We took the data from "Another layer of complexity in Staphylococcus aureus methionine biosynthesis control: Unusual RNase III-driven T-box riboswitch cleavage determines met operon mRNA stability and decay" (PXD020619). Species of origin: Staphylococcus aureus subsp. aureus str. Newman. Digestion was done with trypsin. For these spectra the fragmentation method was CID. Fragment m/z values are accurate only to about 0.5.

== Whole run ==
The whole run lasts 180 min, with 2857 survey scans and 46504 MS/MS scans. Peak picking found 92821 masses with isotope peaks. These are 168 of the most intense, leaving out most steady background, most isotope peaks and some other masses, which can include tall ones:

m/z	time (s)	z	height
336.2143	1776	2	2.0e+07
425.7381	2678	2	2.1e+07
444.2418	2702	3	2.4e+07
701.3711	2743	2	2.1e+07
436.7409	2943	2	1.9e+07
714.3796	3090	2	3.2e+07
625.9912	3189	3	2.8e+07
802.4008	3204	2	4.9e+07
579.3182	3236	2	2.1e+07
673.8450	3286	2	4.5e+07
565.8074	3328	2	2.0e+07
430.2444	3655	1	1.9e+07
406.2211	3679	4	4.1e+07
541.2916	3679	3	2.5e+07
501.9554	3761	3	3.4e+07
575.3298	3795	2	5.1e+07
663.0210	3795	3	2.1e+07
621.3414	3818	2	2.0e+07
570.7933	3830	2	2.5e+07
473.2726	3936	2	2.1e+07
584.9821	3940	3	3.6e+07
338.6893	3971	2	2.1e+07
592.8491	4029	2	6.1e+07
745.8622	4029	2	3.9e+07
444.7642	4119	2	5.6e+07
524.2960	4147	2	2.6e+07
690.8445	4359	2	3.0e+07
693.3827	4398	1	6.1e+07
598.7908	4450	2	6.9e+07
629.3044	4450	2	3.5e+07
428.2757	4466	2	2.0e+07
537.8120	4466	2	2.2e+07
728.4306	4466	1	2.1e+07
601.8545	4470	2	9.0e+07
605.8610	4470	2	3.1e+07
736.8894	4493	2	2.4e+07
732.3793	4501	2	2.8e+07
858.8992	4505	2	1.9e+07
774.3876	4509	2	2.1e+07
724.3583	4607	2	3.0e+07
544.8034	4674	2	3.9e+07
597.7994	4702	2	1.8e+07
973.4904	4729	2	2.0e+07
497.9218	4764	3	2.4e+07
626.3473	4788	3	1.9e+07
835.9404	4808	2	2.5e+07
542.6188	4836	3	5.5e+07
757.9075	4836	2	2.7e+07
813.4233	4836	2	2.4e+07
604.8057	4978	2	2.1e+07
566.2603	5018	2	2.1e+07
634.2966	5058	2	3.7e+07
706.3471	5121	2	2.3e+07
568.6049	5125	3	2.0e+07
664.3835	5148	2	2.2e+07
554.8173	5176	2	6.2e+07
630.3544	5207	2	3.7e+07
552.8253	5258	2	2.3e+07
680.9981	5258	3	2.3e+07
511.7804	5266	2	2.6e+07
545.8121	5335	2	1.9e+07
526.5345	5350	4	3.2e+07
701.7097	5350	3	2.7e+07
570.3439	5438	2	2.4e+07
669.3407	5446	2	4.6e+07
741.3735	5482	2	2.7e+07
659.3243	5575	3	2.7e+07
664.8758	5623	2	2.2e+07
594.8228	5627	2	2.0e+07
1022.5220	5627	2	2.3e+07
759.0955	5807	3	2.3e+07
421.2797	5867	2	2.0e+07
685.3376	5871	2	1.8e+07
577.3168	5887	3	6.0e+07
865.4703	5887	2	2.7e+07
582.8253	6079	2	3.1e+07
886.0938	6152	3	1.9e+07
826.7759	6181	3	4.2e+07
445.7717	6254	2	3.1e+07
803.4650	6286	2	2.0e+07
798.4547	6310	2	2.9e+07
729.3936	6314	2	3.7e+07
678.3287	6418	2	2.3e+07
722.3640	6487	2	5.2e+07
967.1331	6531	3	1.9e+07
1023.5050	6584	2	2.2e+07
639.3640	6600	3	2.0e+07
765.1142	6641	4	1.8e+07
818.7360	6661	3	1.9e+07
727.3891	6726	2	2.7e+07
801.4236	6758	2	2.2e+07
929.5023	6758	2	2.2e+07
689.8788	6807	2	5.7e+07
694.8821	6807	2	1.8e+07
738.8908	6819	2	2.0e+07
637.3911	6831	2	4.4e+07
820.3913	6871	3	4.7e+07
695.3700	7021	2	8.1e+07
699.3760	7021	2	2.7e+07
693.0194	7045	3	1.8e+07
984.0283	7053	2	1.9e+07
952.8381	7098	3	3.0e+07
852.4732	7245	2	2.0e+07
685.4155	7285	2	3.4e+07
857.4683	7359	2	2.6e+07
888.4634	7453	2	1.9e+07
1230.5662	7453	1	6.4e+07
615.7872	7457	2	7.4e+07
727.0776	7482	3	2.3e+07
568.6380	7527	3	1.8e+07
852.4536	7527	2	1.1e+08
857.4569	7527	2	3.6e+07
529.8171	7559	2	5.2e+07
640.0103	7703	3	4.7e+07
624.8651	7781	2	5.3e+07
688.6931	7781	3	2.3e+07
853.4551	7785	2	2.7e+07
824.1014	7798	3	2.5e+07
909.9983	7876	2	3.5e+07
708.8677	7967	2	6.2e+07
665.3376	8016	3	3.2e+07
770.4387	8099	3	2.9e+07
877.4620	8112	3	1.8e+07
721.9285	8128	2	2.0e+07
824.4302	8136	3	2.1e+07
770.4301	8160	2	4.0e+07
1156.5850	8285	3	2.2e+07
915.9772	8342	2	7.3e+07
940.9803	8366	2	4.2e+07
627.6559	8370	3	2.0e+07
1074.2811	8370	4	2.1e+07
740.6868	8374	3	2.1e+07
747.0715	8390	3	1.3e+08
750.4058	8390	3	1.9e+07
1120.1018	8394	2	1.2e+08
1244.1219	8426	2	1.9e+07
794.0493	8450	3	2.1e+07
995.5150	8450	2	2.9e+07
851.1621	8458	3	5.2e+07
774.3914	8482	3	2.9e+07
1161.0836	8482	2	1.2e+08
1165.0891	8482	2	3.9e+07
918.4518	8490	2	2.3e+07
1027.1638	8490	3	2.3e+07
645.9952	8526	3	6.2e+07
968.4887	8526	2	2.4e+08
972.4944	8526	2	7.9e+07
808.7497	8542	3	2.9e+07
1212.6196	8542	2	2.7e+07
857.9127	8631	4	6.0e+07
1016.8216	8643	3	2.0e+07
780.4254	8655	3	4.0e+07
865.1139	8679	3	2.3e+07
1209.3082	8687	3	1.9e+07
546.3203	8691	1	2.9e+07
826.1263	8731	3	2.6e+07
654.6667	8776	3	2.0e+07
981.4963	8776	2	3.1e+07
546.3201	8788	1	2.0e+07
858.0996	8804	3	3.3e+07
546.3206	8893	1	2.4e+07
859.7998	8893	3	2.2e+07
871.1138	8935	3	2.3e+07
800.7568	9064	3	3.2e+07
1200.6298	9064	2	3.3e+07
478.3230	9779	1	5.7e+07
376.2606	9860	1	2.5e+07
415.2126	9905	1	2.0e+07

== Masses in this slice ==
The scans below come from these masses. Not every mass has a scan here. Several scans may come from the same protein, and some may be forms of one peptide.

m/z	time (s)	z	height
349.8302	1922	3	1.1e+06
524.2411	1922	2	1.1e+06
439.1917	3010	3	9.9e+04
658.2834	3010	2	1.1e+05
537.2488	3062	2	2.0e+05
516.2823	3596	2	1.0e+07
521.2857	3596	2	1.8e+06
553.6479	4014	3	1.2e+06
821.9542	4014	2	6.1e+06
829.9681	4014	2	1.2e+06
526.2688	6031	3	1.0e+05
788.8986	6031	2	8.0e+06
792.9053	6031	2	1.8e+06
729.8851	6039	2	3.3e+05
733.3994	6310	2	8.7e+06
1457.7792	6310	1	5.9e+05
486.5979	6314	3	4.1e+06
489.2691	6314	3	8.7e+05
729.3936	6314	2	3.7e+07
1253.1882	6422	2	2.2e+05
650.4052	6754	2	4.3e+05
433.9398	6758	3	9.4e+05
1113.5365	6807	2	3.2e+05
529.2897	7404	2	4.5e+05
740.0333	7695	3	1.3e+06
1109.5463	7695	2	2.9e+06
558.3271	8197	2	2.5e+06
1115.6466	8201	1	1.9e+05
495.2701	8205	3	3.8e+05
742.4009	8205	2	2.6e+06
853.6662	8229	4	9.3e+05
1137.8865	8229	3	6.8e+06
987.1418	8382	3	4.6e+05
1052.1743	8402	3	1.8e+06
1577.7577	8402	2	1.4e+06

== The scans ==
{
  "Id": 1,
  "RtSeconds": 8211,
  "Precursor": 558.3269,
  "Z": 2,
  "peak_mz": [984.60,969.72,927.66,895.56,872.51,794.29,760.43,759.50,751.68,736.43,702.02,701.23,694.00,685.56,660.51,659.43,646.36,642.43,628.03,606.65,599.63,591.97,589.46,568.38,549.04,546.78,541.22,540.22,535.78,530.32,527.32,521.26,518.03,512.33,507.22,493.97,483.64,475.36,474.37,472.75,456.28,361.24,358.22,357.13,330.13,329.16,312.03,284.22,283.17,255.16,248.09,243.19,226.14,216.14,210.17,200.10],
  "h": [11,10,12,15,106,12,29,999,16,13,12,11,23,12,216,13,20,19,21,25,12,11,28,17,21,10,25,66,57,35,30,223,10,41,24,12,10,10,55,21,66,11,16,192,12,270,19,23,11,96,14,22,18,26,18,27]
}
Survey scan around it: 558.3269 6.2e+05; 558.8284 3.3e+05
Matches:
1. (cam)-WLVADLLTK - 0.90
From: Protein/nucleic acid deglycase HchA (hchA, A6QEK3)
Peak labels: 474.37 -> y(4), 589.46 -> y(5), 660.51 -> y(6), 759.50 -> y(7), 872.51 -> y(8), 357.13 -> b(2), 456.28 -> b(3), 527.32 -> b(4), 216.14 -> a(1), 329.16 -> a(2), 358.22 -> b(2) 13C, 475.36 -> y(4) 13C, 760.43 -> y(7) 13C

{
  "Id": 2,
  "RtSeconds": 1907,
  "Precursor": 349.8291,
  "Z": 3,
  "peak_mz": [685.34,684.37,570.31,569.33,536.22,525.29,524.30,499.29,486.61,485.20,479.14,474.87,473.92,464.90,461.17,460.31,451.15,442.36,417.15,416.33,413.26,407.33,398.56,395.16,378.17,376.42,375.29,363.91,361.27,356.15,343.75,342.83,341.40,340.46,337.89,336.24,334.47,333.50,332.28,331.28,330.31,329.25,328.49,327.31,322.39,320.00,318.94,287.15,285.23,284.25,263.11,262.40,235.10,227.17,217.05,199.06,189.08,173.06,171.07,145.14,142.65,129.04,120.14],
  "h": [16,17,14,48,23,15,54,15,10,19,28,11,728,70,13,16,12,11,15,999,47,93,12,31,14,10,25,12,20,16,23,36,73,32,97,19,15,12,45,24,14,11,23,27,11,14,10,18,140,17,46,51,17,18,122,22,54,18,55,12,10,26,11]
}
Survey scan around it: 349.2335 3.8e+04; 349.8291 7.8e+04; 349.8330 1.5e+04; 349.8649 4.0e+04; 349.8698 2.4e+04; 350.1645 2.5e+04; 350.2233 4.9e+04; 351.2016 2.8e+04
Matches:
1. TDFDGVEHK - 0.99
From: Protein/nucleic acid deglycase HchA (hchA, A6QEK3)
Peak labels: 413.26 -> y(3), 569.33 -> y(5), 285.23 -> y(5)²⁺, 342.83 -> y(6)²⁺, 416.33 -> y(7)²⁺, 473.92 -> y(8)²⁺, 217.05 -> b(2), 479.14 -> b(4), 536.22 -> b(5), 129.04 -> y(1)-H2O, 395.16 -> y(3)-H2O, 407.33 -> y(7)-H2O²⁺, 199.06 -> b(2)-H2O, 189.08 -> a(2), 570.31 -> y(5) 13C

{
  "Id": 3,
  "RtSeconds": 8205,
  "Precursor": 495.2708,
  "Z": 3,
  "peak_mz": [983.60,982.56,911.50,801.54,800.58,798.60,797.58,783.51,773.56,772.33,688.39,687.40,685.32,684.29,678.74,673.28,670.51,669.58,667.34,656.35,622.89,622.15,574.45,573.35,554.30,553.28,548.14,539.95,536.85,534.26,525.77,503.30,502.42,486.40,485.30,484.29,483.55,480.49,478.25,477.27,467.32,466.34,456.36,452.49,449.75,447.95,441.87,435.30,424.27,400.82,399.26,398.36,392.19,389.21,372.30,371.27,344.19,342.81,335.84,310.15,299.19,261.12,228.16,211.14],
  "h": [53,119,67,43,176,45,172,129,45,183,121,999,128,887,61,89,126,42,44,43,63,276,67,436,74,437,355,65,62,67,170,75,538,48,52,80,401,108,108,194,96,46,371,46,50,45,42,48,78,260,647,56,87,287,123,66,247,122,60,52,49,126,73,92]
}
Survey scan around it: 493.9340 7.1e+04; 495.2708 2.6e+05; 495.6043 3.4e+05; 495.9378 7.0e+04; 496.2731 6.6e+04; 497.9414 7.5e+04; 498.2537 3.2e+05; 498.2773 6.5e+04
Matches:
1. (+26)-LAVNEMLNAIQNK - 0.85
2. anything else - 0.15
From: Protein/nucleic acid deglycase HchA (hchA, A6QEK3)
Peak labels: 261.12 -> y(2), 389.21 -> y(3), 502.42 -> y(4), 573.35 -> y(5), 687.40 -> y(6), 344.19 -> y(6)²⁺, 800.58 -> y(7), 400.82 -> y(7)²⁺, 466.34 -> y(8)²⁺, 673.28 -> y(12)²⁺, 211.14 -> b(2), 310.15 -> b(3), 424.27 -> b(4), 553.28 -> b(5), 684.29 -> b(6), 342.81 -> b(6)²⁺, 797.58 -> b(7), 399.26 -> b(7)²⁺, 911.50 -> b(8), 456.36 -> b(8)²⁺, 982.56 -> b(9), 548.14 -> b(10)²⁺, 669.58 -> b(12)²⁺, 371.27 -> y(3)-H2O, 484.29 -> y(4)-H2O, 503.30 -> y(4) 13C, 554.30 -> b(5) 13C, 574.45 -> y(5) 13C, 685.32 -> b(6) 13C, 688.39 -> y(6) 13C, 798.60 -> b(7) 13C, 801.54 -> y(7) 13C, 983.60 -> b(9) 13C

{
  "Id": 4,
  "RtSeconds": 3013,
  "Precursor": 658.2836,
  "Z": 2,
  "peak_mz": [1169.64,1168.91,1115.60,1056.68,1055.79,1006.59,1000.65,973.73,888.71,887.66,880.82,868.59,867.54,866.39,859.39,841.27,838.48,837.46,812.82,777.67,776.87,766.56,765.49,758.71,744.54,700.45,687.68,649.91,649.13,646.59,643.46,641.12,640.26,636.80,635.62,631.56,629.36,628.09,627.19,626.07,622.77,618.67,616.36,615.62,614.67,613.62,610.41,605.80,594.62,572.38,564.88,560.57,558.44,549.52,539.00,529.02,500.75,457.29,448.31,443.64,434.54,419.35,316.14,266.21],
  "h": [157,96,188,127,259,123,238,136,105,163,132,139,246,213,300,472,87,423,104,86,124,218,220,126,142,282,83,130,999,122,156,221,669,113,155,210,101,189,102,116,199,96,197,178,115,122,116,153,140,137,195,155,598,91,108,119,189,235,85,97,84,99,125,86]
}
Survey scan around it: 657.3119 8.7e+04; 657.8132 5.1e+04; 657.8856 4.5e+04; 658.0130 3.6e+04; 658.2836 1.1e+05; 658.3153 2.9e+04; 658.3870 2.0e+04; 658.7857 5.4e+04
Matches:
1. AEDYHQDFYK - 0.99
From: Peptide methionine sulfoxide reductase MsrA 1 (msrA1, P0A081)
Peak labels: 457.29 -> y(3), 572.38 -> y(4), 700.45 -> y(5), 837.46 -> y(6), 419.35 -> y(6)²⁺, 1000.65 -> y(7), 1115.60 -> y(8), 558.44 -> y(8)²⁺, 316.14 -> b(3), 616.36 -> b(5), 744.54 -> b(6), 859.39 -> b(7), 1006.59 -> b(8), 1169.64 -> b(9), 649.13 -> precursor-H2O²⁺, 838.48 -> y(6) 13C

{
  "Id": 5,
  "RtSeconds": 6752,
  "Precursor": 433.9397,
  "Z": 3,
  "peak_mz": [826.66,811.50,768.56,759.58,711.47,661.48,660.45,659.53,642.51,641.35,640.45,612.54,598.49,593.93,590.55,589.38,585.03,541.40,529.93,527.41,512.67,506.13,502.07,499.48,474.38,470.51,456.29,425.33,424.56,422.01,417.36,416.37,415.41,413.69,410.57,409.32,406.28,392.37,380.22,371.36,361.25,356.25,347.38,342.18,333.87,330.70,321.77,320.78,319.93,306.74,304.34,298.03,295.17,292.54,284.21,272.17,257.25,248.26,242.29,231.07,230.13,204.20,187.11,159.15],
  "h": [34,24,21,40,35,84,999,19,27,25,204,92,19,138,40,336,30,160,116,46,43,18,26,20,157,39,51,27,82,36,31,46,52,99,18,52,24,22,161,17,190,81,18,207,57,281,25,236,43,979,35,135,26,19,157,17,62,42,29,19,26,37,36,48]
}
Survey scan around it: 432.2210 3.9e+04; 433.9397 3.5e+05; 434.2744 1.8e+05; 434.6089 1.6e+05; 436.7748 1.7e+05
Relative to scan 1, this peptide measures about 184.16 Da heavier. Recurring here: scan 1's y(4), y(5), y(6) and y(7). Shifted by that mass: scan 1's b(2) to 541.40 (b(4) here), b(3) to 640.45 (b(5) here), b(4) to 711.47 (b(6) here).
Matches:
1. LKWLVADLLTK - 0.99
From: Protein/nucleic acid deglycase HchA (hchA, A6QEK3)
Peak labels: 248.26 -> y(2), 361.25 -> y(3), 474.38 -> y(4), 589.38 -> y(5), 295.17 -> y(5)²⁺, 660.45 -> y(6), 330.70 -> y(6)²⁺, 759.58 -> y(7), 380.22 -> y(7)²⁺, 529.93 -> y(9)²⁺, 593.93 -> y(10)²⁺, 242.29 -> b(2), 541.40 -> b(4), 640.45 -> b(5), 320.78 -> b(5)²⁺, 711.47 -> b(6), 356.25 -> b(6)²⁺, 826.66 -> b(7), 413.69 -> b(7)²⁺, 470.51 -> b(8)²⁺, 159.15 -> imm W, 590.55 -> y(5) 13C, 641.35 -> b(5) 13C, 661.48 -> y(6) 13C

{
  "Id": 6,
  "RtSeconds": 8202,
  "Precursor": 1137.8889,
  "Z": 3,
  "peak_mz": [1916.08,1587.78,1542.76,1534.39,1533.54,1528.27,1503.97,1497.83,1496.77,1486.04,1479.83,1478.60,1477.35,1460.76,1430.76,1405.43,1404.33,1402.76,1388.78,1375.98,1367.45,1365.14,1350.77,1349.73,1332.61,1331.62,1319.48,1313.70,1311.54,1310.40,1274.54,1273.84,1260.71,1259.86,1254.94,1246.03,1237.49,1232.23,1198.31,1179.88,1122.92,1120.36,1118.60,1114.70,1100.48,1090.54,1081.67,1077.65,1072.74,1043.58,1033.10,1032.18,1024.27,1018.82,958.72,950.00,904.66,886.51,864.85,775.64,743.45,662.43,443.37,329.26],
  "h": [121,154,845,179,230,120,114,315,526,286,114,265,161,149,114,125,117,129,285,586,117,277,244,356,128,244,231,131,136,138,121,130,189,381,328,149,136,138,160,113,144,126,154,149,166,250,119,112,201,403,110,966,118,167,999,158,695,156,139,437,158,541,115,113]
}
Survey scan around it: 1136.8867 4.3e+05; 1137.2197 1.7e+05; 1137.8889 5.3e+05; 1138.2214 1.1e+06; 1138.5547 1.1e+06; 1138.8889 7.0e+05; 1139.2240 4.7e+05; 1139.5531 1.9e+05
Matches:
1. EKSPLEGYSVC(cam)VFPDSLDEGANIEIGYLPGR - 0.99
From: Protein/nucleic acid deglycase HchA (hchA, A6QEK3)
Peak labels: 329.26 -> y(3), 662.43 -> y(6), 775.64 -> y(7), 904.66 -> y(8), 1259.86 -> y(12), 1388.78 -> y(13), 1503.97 -> y(14), 1916.08 -> y(18), 958.72 -> y(18)²⁺, 1032.18 -> y(19)²⁺, 1081.67 -> y(20)²⁺, 1365.14 -> y(25)²⁺, 1090.54 -> b(10), 1349.73 -> b(12), 1496.77 -> b(13), 1198.31 -> b(22)²⁺, 1319.48 -> b(24)²⁺, 1375.98 -> b(25)²⁺, 1404.33 -> b(26)²⁺, 1114.70 -> y(10)-NH3, 1331.62 -> b(12)-H2O, 1310.40 -> b(24)-H2O²⁺, 1533.54 -> b(28)-H2O²⁺, 886.51 -> b(8)-H2O or y(8)-H2O, 1072.74 -> y(20)-H2O²⁺ or b(10)-H2O, 1254.94 -> y(23)²⁺ or b(23)²⁺, 1486.04 -> y(27)²⁺ or b(27)²⁺, 1260.71 -> y(12) 13C, 1332.61 -> b(12)-H2O 13C, 1350.77 -> b(12) 13C, 1497.83 -> b(13) 13C

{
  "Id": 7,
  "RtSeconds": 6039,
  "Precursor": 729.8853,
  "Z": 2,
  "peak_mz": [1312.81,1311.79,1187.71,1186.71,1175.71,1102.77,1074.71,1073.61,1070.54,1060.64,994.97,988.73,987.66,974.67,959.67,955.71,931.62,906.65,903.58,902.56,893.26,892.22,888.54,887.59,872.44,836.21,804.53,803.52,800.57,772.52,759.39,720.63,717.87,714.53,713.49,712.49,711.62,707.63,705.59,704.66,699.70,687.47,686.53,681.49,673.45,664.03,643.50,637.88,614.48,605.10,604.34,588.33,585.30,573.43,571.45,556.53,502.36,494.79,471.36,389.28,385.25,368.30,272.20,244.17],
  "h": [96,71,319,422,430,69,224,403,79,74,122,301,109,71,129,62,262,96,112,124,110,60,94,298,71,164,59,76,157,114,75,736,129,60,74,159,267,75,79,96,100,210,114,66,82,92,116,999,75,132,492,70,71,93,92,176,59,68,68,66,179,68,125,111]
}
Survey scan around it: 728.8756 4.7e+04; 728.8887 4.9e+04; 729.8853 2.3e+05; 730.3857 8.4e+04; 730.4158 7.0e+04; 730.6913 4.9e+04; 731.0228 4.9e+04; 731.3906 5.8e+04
Against scan 3, this peptide measures about 25.03 Da lighter. Recurring here: scan 3's y(3), y(4), y(5), y(6), y(7) and y(12)²⁺. Moved by the same mass: scan 3's b(7) to 772.52.
Matches:
1. LAVN(deam)EMLNAIQNK - 0.99
From: Protein/nucleic acid deglycase HchA (hchA, A6QEK3)
Peak labels: 389.28 -> y(3), 502.36 -> y(4), 573.43 -> y(5), 687.47 -> y(6), 800.57 -> y(7), 931.62 -> y(8), 1060.64 -> y(9), 1175.71 -> y(10), 588.33 -> y(10)²⁺, 637.88 -> y(11)²⁺, 673.45 -> y(12)²⁺, 772.52 -> b(7), 1070.54 -> b(10), 1312.81 -> b(12), 244.17 -> y(2)-NH3, 556.53 -> y(5)-NH3, 720.63 -> precursor-H2O²⁺

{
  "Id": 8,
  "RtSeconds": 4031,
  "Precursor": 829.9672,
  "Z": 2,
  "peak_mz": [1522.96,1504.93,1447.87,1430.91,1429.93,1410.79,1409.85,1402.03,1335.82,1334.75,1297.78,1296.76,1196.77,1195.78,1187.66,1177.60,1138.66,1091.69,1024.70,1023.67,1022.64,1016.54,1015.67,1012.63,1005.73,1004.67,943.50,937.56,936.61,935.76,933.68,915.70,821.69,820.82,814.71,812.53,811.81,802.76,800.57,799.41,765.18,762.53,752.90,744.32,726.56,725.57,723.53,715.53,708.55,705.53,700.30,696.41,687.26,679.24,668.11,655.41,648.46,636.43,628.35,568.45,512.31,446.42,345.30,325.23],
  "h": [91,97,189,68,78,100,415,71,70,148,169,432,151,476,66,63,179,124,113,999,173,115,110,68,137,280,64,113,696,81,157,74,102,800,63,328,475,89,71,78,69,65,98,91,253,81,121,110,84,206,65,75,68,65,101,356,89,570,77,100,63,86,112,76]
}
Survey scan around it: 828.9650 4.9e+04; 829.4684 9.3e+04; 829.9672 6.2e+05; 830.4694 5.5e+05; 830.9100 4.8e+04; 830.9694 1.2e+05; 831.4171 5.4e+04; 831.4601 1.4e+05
Matches:
1. K(+8)LLTGDSPLASNELGK(+8) - 0.99
From: Protein/nucleic acid deglycase HchA (hchA, A6QEK3)
Peak labels: 325.23 -> y(3), 568.45 -> y(5), 655.41 -> y(6), 726.56 -> y(7), 936.61 -> y(9), 1023.67 -> y(10), 512.31 -> y(10)²⁺, 1138.66 -> y(11), 1195.78 -> y(12), 1296.76 -> y(13), 1409.85 -> y(14), 1522.96 -> y(15), 636.43 -> b(6), 723.53 -> b(7), 933.68 -> b(9), 1004.67 -> b(10), 1091.69 -> b(11), 1334.75 -> b(13), 668.11 -> b(13)²⁺, 1447.87 -> b(14), 1504.93 -> b(15), 708.55 -> y(7)-H2O, 1177.60 -> y(12)-H2O, 696.41 -> y(14)-H2O²⁺, 345.30 -> b(3)-H2O, 446.42 -> b(4)-H2O, 705.53 -> b(7)-H2O, 915.70 -> b(9)-H2O, 1187.66 -> b(12)-H2O, 1429.93 -> b(14)-H2O, 752.90 -> b(15)²⁺ or y(15)-H2O²⁺, 820.82 -> precursor-H2O²⁺, 937.56 -> y(9) 13C, 1005.73 -> b(10) 13C, 1024.70 -> y(10) 13C, 1196.77 -> y(12) 13C, 1297.78 -> y(13) 13C, 1335.82 -> b(13) 13C, 1410.79 -> y(14) 13C

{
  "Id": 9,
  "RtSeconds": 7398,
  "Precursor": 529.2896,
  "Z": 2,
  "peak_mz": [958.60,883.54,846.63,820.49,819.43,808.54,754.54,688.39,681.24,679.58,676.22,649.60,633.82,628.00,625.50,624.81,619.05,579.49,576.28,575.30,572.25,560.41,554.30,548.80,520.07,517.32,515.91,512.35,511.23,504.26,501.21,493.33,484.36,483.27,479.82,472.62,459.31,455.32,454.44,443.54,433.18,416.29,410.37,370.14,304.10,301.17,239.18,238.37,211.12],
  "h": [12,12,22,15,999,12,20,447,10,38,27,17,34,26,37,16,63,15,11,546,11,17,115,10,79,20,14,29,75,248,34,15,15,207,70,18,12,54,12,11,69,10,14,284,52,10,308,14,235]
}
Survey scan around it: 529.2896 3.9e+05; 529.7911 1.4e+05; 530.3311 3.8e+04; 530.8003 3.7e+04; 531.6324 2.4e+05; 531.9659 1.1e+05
Matches: no confident match

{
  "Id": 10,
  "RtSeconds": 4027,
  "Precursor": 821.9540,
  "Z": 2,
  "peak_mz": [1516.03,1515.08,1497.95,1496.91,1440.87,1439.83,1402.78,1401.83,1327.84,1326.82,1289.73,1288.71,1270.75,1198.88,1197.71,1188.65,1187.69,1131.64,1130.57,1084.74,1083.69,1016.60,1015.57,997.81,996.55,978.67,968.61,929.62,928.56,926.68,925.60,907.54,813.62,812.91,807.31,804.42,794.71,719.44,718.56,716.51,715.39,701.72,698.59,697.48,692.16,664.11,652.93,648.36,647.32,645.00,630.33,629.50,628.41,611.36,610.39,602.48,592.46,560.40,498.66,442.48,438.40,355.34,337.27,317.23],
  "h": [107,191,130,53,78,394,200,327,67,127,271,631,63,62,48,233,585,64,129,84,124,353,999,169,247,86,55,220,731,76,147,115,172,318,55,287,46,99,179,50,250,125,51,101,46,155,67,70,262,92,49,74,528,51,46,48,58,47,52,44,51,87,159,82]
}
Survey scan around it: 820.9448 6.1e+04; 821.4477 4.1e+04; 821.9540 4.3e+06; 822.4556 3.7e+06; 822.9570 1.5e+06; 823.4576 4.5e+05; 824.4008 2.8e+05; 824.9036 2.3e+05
Matches:
1. KLLTGDSPLASNELGK - 0.99
From: Protein/nucleic acid deglycase HchA (hchA, A6QEK3)
Peak labels: 317.23 -> y(3), 560.40 -> y(5), 647.32 -> y(6), 718.56 -> y(7), 928.56 -> y(9), 1015.57 -> y(10), 1130.57 -> y(11), 1187.69 -> y(12), 1288.71 -> y(13), 645.00 -> y(13)²⁺, 1401.83 -> y(14), 701.72 -> y(14)²⁺, 355.34 -> b(3), 628.41 -> b(6), 715.39 -> b(7), 925.60 -> b(9), 996.55 -> b(10), 1083.69 -> b(11), 1197.71 -> b(12), 1326.82 -> b(13), 664.11 -> b(13)²⁺, 1439.83 -> b(14), 1270.75 -> y(13)-H2O, 337.27 -> b(3)-H2O, 438.40 -> b(4)-H2O, 610.39 -> b(6)-H2O, 611.36 -> b(6)-NH3, 697.48 -> b(7)-H2O, 907.54 -> b(9)-H2O, 978.67 -> b(10)-H2O, 968.61 -> a(10), 812.91 -> precursor-H2O²⁺, 629.50 -> b(6) 13C, 648.36 -> y(6) 13C, 698.59 -> b(7)-H2O 13C, 716.51 -> b(7) 13C, 719.44 -> y(7) 13C, 926.68 -> b(9) 13C, 929.62 -> y(9) 13C, 1016.60 -> y(10) 13C, 1084.74 -> b(11) 13C, 1131.64 -> y(11) 13C, 1188.65 -> y(12) 13C, 1289.73 -> y(13) 13C, 1327.84 -> b(13) 13C, 1402.78 -> y(14) 13C, 1440.87 -> b(14) 13C

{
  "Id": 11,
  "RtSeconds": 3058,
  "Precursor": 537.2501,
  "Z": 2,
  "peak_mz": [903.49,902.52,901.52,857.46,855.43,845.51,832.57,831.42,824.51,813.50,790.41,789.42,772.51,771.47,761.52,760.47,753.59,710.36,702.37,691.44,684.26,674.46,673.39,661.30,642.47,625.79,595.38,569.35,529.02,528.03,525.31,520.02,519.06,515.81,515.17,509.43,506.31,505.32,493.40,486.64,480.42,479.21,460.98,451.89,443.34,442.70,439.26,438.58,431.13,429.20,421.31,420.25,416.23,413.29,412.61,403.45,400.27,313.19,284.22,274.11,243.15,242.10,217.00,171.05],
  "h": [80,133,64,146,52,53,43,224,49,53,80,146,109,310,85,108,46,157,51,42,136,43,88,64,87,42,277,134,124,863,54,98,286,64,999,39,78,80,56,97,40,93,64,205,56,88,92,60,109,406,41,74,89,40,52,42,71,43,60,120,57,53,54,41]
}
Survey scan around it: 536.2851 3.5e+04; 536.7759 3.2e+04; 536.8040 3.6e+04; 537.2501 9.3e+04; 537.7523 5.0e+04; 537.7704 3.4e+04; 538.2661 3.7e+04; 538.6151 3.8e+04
Matches: not identified

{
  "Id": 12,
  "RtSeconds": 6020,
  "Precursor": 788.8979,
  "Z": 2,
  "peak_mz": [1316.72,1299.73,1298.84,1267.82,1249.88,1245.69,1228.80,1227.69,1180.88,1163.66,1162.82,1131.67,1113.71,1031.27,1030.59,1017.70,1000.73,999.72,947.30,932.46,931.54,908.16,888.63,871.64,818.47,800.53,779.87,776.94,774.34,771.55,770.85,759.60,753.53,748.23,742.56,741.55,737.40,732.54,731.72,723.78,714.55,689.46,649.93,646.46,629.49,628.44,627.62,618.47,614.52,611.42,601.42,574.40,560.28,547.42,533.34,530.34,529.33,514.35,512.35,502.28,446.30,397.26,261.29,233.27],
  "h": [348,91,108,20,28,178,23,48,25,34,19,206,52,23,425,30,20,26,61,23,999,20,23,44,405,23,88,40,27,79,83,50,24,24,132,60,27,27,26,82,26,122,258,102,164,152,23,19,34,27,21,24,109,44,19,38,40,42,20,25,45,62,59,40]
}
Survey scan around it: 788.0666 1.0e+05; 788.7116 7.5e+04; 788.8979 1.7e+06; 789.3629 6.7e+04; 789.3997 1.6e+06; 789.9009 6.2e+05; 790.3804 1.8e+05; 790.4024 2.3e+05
Matches:
1. LFANTVIEEYSYK - 0.99
From: Phosphoribosylformylglycinamidine synthase subunit PurS (purS, A0A0H3JUS1)
Peak labels: 397.26 -> y(3), 560.28 -> y(4), 689.46 -> y(5), 818.47 -> y(6), 931.54 -> y(7), 1030.59 -> y(8), 1131.67 -> y(9), 1245.69 -> y(10), 1316.72 -> y(11), 732.54 -> y(12)²⁺, 261.29 -> b(2), 446.30 -> b(4), 547.42 -> b(5), 646.46 -> b(6), 759.60 -> b(7), 888.63 -> b(8), 1017.70 -> b(9), 1267.82 -> b(11), 800.53 -> y(6)-H2O, 1113.71 -> y(9)-H2O, 1227.69 -> y(10)-H2O, 649.93 -> y(11)-H2O²⁺, 529.33 -> b(5)-H2O, 628.44 -> b(6)-H2O, 629.49 -> b(6)-NH3, 741.55 -> b(7)-H2O, 742.56 -> b(7)-NH3, 871.64 -> b(8)-NH3, 999.72 -> b(9)-H2O, 1162.82 -> b(10)-H2O, 1163.66 -> b(10)-NH3, 233.27 -> a(2), 618.47 -> a(6), 779.87 -> precursor-H2O²⁺, 932.46 -> y(7) 13C, 1228.80 -> y(10)-H2O 13C

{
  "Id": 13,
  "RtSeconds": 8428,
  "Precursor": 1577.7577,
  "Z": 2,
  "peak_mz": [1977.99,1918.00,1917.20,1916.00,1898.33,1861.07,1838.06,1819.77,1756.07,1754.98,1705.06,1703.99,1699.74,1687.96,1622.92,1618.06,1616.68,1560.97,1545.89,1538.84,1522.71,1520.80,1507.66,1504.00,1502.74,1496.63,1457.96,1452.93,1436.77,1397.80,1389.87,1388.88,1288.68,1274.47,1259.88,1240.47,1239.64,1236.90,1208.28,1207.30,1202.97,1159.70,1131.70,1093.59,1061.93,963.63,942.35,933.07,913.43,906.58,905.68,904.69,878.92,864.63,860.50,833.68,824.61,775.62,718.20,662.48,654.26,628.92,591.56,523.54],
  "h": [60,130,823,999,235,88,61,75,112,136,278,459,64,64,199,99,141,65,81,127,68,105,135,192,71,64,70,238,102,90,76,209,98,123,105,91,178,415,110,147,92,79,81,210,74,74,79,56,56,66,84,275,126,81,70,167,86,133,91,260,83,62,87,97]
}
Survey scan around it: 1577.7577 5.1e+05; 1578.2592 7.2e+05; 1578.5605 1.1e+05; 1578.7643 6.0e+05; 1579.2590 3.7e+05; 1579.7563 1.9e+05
Relative to scan 6, this peptide measures about 257.14 Da lighter. Shared peaks include that scan's y(6), y(7), y(8), y(12), y(13), y(14) and y(18). Shifted by that mass: scan 6's b(10) to 833.68 (b(8) here), b(13) to 1239.64 (b(11) here).
Matches:
1. SPLEGYSVC(cam)VFPDSLDEGANIEIGYLPGR - 0.85
2. anything else - 0.15
From: Protein/nucleic acid deglycase HchA (hchA, A6QEK3)
Peak labels: 662.48 -> y(6), 775.62 -> y(7), 904.69 -> y(8), 1131.70 -> y(10), 1202.97 -> y(11), 1259.88 -> y(12), 1388.88 -> y(13), 1504.00 -> y(14), 1703.99 -> y(16), 1916.00 -> y(18), 833.68 -> b(8), 1239.64 -> b(11), 1538.84 -> b(14), 1520.80 -> b(14)-H2O, 905.68 -> y(8) 13C, 1240.47 -> b(11) 13C, 1389.87 -> y(13) 13C, 1705.06 -> y(16) 13C, 1917.20 -> y(18) 13C

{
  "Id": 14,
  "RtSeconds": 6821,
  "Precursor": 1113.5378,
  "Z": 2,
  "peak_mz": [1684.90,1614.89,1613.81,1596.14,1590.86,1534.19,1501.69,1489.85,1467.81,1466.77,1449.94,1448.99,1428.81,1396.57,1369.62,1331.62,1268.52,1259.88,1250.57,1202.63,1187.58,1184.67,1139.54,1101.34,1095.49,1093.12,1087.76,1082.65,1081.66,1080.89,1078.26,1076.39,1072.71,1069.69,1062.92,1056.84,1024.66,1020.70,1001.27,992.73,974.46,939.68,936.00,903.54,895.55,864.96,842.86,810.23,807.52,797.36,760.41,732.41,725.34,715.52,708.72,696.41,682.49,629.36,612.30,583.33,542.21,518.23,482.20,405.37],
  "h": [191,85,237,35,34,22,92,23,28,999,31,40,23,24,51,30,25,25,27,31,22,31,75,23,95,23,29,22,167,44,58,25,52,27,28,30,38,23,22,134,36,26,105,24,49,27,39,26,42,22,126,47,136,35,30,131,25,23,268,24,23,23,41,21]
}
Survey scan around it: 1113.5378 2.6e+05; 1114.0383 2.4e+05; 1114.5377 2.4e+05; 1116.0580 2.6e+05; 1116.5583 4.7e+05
Matches:
1. LELWAM(ox)PTEDEAVISTYNK - 0.99
From: Protein/nucleic acid deglycase HchA (hchA, A6QEK3)
Peak labels: 612.30 -> y(5), 725.34 -> y(6), 895.55 -> y(8), 1024.66 -> y(9), 1139.54 -> y(10), 1268.52 -> y(11), 1369.62 -> y(12), 1466.77 -> y(13), 1613.81 -> y(14), 1684.90 -> y(15), 936.00 -> y(16)²⁺, 992.73 -> y(17)²⁺, 542.21 -> b(4), 760.41 -> b(6), 1087.76 -> b(9), 1202.63 -> b(10), 1331.62 -> b(11), 1501.69 -> b(13), 1250.57 -> y(11)-H2O, 1069.69 -> b(9)-H2O, 1184.67 -> b(10)-H2O, 732.41 -> a(6), 1467.81 -> y(13) 13C

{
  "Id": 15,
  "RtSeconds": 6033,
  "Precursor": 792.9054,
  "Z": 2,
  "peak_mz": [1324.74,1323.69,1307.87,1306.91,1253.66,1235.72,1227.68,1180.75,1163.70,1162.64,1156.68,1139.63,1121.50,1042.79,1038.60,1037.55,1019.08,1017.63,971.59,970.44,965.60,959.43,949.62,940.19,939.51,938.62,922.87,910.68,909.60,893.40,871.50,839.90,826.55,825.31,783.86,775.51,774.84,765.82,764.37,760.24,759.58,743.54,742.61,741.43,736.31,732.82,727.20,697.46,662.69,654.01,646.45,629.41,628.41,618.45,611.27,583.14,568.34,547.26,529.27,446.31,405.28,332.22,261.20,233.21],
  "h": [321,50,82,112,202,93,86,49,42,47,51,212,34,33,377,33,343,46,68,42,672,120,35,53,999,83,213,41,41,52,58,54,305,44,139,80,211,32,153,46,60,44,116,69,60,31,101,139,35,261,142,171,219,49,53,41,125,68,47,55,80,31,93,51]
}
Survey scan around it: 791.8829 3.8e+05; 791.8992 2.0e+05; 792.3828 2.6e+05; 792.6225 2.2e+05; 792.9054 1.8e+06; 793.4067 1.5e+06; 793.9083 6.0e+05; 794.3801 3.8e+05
Against scan 12, this peptide measures about 8.01 Da heavier. Shared peaks include that scan's b(2), b(4), b(5), b(6), b(7) and b(9). Moved by the same mass: that scan's y(3) to 405.28, y(4) to 568.34, y(5) to 697.46, y(6) to 826.55, y(7) to 939.51.
Matches:
1. LFANTVIEEYSYK(+8) - 0.99
From: Phosphoribosylformylglycinamidine synthase subunit PurS (purS, A0A0H3JUS1)
Peak labels: 405.28 -> y(3), 568.34 -> y(4), 697.46 -> y(5), 826.55 -> y(6), 939.51 -> y(7), 1038.60 -> y(8), 1139.63 -> y(9), 1253.66 -> y(10), 1324.74 -> y(11), 261.20 -> b(2), 332.22 -> b(3), 446.31 -> b(4), 547.26 -> b(5), 646.45 -> b(6), 759.58 -> b(7), 1017.63 -> b(9), 1180.75 -> b(10), 1235.72 -> y(10)-H2O, 654.01 -> y(11)-H2O²⁺, 529.27 -> b(5)-H2O, 628.41 -> b(6)-H2O, 741.43 -> b(7)-H2O, 871.50 -> b(8)-NH3, 1162.64 -> b(10)-H2O, 233.21 -> a(2), 783.86 -> precursor-H2O²⁺

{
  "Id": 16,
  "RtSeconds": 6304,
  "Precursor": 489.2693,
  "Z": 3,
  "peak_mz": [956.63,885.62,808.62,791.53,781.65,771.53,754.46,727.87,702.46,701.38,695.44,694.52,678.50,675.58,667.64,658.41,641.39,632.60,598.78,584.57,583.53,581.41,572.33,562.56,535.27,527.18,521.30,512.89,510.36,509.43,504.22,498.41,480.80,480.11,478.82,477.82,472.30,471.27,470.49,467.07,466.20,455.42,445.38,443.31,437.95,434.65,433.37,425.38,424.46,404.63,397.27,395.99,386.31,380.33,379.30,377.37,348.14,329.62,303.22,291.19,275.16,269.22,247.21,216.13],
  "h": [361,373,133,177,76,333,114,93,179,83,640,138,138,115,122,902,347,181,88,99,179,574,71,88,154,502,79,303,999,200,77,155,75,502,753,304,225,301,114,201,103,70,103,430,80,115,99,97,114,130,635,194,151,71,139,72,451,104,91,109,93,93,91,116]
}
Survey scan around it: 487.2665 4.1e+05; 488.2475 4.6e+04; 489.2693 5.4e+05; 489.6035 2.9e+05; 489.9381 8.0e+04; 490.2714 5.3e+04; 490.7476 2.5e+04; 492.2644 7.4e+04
Matches:
1. LAVNEMLNAIQNK(+8) - 0.99
From: Protein/nucleic acid deglycase HchA (hchA, A6QEK3)
Peak labels: 269.22 -> y(2), 397.27 -> y(3), 510.36 -> y(4), 581.41 -> y(5), 291.19 -> y(5)²⁺, 695.44 -> y(6), 348.14 -> y(6)²⁺, 808.62 -> y(7), 470.49 -> y(8)²⁺, 641.39 -> y(11)²⁺, 658.41 -> b(6), 329.62 -> b(6)²⁺, 771.53 -> b(7), 386.31 -> b(7)²⁺, 885.62 -> b(8), 443.31 -> b(8)²⁺, 956.63 -> b(9), 478.82 -> b(9)²⁺, 379.30 -> y(3)-H2O, 791.53 -> y(7)-NH3, 377.37 -> b(7)-H2O²⁺, 535.27 -> b(10)²⁺ or y(9)²⁺

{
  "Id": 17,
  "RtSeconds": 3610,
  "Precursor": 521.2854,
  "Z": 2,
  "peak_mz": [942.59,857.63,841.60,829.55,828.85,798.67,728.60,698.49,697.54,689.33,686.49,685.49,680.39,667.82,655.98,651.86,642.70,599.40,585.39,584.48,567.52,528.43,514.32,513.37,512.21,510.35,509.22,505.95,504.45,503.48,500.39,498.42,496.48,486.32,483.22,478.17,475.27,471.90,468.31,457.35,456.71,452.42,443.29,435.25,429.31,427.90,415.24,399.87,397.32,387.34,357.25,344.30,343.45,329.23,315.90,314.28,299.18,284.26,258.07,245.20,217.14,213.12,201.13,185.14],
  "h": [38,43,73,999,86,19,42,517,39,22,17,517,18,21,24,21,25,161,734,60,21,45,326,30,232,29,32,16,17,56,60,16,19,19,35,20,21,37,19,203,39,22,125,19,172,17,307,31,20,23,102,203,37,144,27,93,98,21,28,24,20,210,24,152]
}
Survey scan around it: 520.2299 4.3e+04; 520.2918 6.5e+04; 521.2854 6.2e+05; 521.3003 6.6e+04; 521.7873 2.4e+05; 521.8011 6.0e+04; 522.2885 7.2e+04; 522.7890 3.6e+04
Matches:
1. VLMIAAEER(+10) - 0.99
From: Protein/nucleic acid deglycase HchA (hchA, A6QEK3)
Peak labels: 185.14 -> y(1), 314.28 -> y(2), 443.29 -> y(3), 514.32 -> y(4), 585.39 -> y(5), 698.49 -> y(6), 829.55 -> y(7), 415.24 -> y(7)²⁺, 942.59 -> y(8), 471.90 -> y(8)²⁺, 213.12 -> b(2), 344.30 -> b(3), 457.35 -> b(4), 528.43 -> b(5), 599.40 -> b(6), 728.60 -> b(7), 857.63 -> b(8), 500.39 -> a(5), 512.21 -> precursor-H2O²⁺

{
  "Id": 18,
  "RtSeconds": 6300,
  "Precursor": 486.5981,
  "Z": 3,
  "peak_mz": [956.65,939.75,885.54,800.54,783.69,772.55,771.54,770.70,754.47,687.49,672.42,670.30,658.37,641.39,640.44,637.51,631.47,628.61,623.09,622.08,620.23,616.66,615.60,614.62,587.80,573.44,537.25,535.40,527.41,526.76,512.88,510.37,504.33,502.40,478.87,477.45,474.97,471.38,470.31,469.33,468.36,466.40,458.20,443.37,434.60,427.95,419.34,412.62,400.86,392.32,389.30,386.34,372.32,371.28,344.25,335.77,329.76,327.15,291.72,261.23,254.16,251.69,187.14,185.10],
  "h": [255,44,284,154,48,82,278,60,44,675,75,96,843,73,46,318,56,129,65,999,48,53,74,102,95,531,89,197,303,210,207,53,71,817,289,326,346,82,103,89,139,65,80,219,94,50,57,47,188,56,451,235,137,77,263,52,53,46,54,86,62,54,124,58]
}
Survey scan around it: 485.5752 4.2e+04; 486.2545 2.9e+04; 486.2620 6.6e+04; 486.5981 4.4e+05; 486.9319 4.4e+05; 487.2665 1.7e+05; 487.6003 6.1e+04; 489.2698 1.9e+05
Relative to scan 7, the neutral mass is about 0.98 Da lighter. Recurring here: scan 7's y(3), y(4), y(5), y(6), y(7) and y(11)²⁺.
Matches:
1. LAVNEMLNAIQNK - 0.99
From: Protein/nucleic acid deglycase HchA (hchA, A6QEK3)
Peak labels: 261.23 -> y(2), 389.30 -> y(3), 502.40 -> y(4), 573.44 -> y(5), 687.49 -> y(6), 344.25 -> y(6)²⁺, 800.54 -> y(7), 400.86 -> y(7)²⁺, 466.40 -> y(8)²⁺, 587.80 -> y(10)²⁺, 637.51 -> y(11)²⁺, 185.10 -> b(2), 527.41 -> b(5), 658.37 -> b(6), 329.76 -> b(6)²⁺, 771.54 -> b(7), 386.34 -> b(7)²⁺, 885.54 -> b(8), 443.37 -> b(8)²⁺, 956.65 -> b(9), 478.87 -> b(9)²⁺, 535.40 -> b(10)²⁺, 371.28 -> y(3)-H2O, 372.32 -> y(3)-NH3, 628.61 -> y(11)-H2O²⁺, 510.37 -> b(5)-NH3, 640.44 -> b(6)-H2O, 641.39 -> b(6)-NH3, 754.47 -> b(7)-NH3, 772.55 -> b(7) 13C

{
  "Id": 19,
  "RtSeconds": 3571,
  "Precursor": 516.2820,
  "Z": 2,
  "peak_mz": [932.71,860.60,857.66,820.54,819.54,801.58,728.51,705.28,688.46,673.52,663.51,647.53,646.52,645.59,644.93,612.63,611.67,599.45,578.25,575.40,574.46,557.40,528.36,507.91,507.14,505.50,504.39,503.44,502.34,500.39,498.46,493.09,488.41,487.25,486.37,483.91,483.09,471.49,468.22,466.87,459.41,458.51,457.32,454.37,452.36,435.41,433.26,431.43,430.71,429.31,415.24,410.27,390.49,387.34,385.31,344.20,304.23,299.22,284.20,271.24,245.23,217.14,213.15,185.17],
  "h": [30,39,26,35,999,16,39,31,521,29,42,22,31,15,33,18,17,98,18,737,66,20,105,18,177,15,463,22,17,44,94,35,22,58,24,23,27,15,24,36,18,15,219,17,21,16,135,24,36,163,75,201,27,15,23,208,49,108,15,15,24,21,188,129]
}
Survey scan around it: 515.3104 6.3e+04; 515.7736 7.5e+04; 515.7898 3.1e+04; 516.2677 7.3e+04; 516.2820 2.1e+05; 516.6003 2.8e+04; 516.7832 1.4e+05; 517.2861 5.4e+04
Relative to scan 17, this peptide measures about 10.01 Da lighter. Recurring here: scan 17's b(2), b(3), b(4), b(5), b(6), b(7) and b(8). Moved by the same mass: that scan's y(2) to 304.23, y(3) to 433.26, y(4) to 504.39, y(5) to 575.40, y(6) to 688.46.
Matches:
1. VLMIAAEER - 0.99
From: Protein/nucleic acid deglycase HchA (hchA, A6QEK3)
Peak labels: 304.23 -> y(2), 433.26 -> y(3), 504.39 -> y(4), 575.40 -> y(5), 688.46 -> y(6), 819.54 -> y(7), 410.27 -> y(7)²⁺, 466.87 -> y(8)²⁺, 213.15 -> b(2), 344.20 -> b(3), 457.32 -> b(4), 528.36 -> b(5), 599.45 -> b(6), 728.51 -> b(7), 857.66 -> b(8), 415.24 -> y(3)-H2O, 486.37 -> y(4)-H2O, 487.25 -> y(4)-NH3, 185.17 -> a(2), 500.39 -> a(5), 507.14 -> precursor-H2O²⁺, 458.51 -> b(4) 13C, 488.41 -> y(4)-NH3 13C, 505.50 -> y(4) 13C, 820.54 -> y(7) 13C

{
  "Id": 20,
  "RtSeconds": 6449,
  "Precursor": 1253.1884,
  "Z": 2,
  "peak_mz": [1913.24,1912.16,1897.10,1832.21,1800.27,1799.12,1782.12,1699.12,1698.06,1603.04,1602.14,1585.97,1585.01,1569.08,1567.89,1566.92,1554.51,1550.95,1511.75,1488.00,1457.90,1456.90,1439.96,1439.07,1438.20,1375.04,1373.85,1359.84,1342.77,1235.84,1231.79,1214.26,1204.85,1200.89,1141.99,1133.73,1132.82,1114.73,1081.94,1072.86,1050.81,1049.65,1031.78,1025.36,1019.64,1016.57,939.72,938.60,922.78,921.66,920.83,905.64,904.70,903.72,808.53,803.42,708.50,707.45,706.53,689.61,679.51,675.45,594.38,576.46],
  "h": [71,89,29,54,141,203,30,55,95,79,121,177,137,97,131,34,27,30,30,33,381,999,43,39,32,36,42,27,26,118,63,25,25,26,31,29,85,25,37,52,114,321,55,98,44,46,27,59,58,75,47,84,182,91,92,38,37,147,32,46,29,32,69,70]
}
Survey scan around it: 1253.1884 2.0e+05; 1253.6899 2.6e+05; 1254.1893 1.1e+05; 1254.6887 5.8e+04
Matches:
1. TIELHITLQPQVLDTQGQTLTR - 0.99
From: Phosphoribosylformylglycinamidine synthase subunit PurS (purS, A0A0H3JUS1)
Peak labels: 675.45 -> y(6), 803.42 -> y(7), 904.70 -> y(8), 1019.64 -> y(9), 1132.82 -> y(10), 1231.79 -> y(11), 1359.84 -> y(12), 1456.90 -> y(13), 1698.06 -> y(15), 1799.12 -> y(16), 1912.16 -> y(17), 1025.36 -> y(18)²⁺, 1081.94 -> y(19)²⁺, 594.38 -> b(5), 707.45 -> b(6), 808.53 -> b(7), 921.66 -> b(8), 1049.65 -> b(9), 1373.85 -> b(12), 1602.14 -> b(14), 1114.73 -> y(10)-H2O, 1342.77 -> y(12)-NH3, 1439.96 -> y(13)-NH3, 1566.92 -> y(14)-H2O, 1567.89 -> y(14)-NH3, 1782.12 -> y(16)-NH3, 576.46 -> b(5)-H2O, 689.61 -> b(6)-H2O, 903.72 -> b(8)-H2O, 1031.78 -> b(9)-H2O, 679.51 -> a(6), 1585.01 -> y(14) or b(14)-NH3, 708.50 -> b(6) 13C, 905.64 -> y(8) 13C, 1050.81 -> b(9) 13C, 1133.73 -> y(10) 13C, 1375.04 -> b(12) 13C, 1457.90 -> y(13) 13C, 1569.08 -> y(14)-NH3 13C, 1603.04 -> b(14) 13C, 1699.12 -> y(15) 13C, 1800.27 -> y(16) 13C, 1913.24 -> y(17) 13C

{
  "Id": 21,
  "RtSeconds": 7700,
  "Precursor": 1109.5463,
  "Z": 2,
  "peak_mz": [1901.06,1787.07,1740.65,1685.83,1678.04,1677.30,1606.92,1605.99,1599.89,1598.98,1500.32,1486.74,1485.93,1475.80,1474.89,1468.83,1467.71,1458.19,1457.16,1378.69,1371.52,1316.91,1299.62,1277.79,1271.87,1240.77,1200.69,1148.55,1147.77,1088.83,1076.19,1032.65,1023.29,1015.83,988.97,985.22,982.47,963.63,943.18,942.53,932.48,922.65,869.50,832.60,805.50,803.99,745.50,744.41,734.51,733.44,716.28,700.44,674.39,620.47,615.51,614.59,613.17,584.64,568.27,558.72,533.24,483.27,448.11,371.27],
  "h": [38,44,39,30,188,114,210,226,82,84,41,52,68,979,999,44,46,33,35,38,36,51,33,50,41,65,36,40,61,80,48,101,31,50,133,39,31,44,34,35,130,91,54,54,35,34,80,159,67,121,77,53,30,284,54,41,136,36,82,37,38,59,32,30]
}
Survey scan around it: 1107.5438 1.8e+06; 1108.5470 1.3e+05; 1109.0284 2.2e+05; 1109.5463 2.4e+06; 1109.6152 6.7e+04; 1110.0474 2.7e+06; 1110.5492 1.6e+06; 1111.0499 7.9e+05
Matches:
1. LELWAMPTEDEAVISTYNK(+8) - 0.99
From: Protein/nucleic acid deglycase HchA (hchA, A6QEK3)
Peak labels: 533.24 -> y(4), 620.47 -> y(5), 733.44 -> y(6), 832.60 -> y(7), 1032.65 -> y(9), 1147.77 -> y(10), 1474.89 -> y(13), 1605.99 -> y(14), 988.97 -> y(17)²⁺, 613.17 -> b(5), 744.41 -> b(6), 942.53 -> b(8), 1485.93 -> b(13), 1598.98 -> b(14), 1685.83 -> b(15), 1787.07 -> b(16), 1467.71 -> b(13)-H2O, 734.51 -> y(6) 13C, 745.50 -> b(6) 13C, 1468.83 -> b(13)-H2O 13C, 1475.80 -> y(13) 13C, 1486.74 -> b(13) 13C, 1599.89 -> b(14) 13C, 1606.92 -> y(14) 13C

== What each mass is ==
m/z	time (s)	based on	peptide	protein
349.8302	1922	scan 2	TDFDGVEHK	hchA
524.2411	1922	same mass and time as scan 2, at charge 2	TDFDGVEHK	hchA
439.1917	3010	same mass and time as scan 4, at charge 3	AEDYHQDFYK	msrA1
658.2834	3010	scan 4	AEDYHQDFYK	msrA1
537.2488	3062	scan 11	unknown	-
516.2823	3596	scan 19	VLMIAAEER	hchA
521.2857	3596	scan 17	VLMIAAEER(+10)	hchA
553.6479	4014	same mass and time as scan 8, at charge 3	K(+8)LLTGDSPLASNELGK(+8)	hchA
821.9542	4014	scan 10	KLLTGDSPLASNELGK	hchA
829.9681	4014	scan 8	K(+8)LLTGDSPLASNELGK(+8)	hchA
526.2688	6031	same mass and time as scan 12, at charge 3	LFANTVIEEYSYK	purS
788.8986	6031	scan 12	LFANTVIEEYSYK	purS
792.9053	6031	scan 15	LFANTVIEEYSYK(+8)	purS
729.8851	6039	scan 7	LAVN(deam)EMLNAIQNK	hchA
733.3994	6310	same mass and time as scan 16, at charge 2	LAVNEMLNAIQNK(+8)	hchA
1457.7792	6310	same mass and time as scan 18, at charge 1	LAVNEMLNAIQNK	hchA
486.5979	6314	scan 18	LAVNEMLNAIQNK	hchA
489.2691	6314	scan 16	LAVNEMLNAIQNK(+8)	hchA
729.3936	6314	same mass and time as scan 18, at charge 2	LAVNEMLNAIQNK	hchA
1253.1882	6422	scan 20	TIELHITLQPQVLDTQGQTLTR	purS
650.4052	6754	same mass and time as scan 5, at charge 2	LKWLVADLLTK	hchA
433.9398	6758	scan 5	LKWLVADLLTK	hchA
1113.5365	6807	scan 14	LELWAM(ox)PTEDEAVISTYNK	hchA
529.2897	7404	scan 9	unknown	-
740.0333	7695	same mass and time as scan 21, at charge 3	LELWAMPTEDEAVISTYNK(+8)	hchA
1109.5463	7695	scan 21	LELWAMPTEDEAVISTYNK(+8)	hchA
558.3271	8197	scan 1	(cam)-WLVADLLTK	hchA
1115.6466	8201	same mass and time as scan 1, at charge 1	(cam)-WLVADLLTK	hchA
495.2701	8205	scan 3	(+26)-LAVNEMLNAIQNK	hchA
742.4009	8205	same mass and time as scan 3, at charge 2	(+26)-LAVNEMLNAIQNK	hchA
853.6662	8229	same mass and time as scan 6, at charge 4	EKSPLEGYSVC(cam)VFPDSLDEGANIEIGYLPGR	hchA
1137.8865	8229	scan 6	EKSPLEGYSVC(cam)VFPDSLDEGANIEIGYLPGR	hchA
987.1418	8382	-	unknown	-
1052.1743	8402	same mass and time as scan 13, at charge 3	SPLEGYSVC(cam)VFPDSLDEGANIEIGYLPGR	hchA
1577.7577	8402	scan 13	SPLEGYSVC(cam)VFPDSLDEGANIEIGYLPGR	hchA

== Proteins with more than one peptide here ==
- Scans 1, 2, 3, 5, 6, 7, 8, 10, 13, 14, 16, 17, 18, 19 and 21: 9 peptides of Protein/nucleic acid deglycase HchA (hchA, A6QEK3). These scans cover residues 37-45, 55-63, 108-126, 204-245 and 264-292 of its 292 residues.
- Scans 12, 15 and 20: 2 peptides of Phosphoribosylformylglycinamidine synthase subunit PurS (purS, A0A0H3JUS1). These scans cover residues 3-24 and 66-78 of its 87 residues.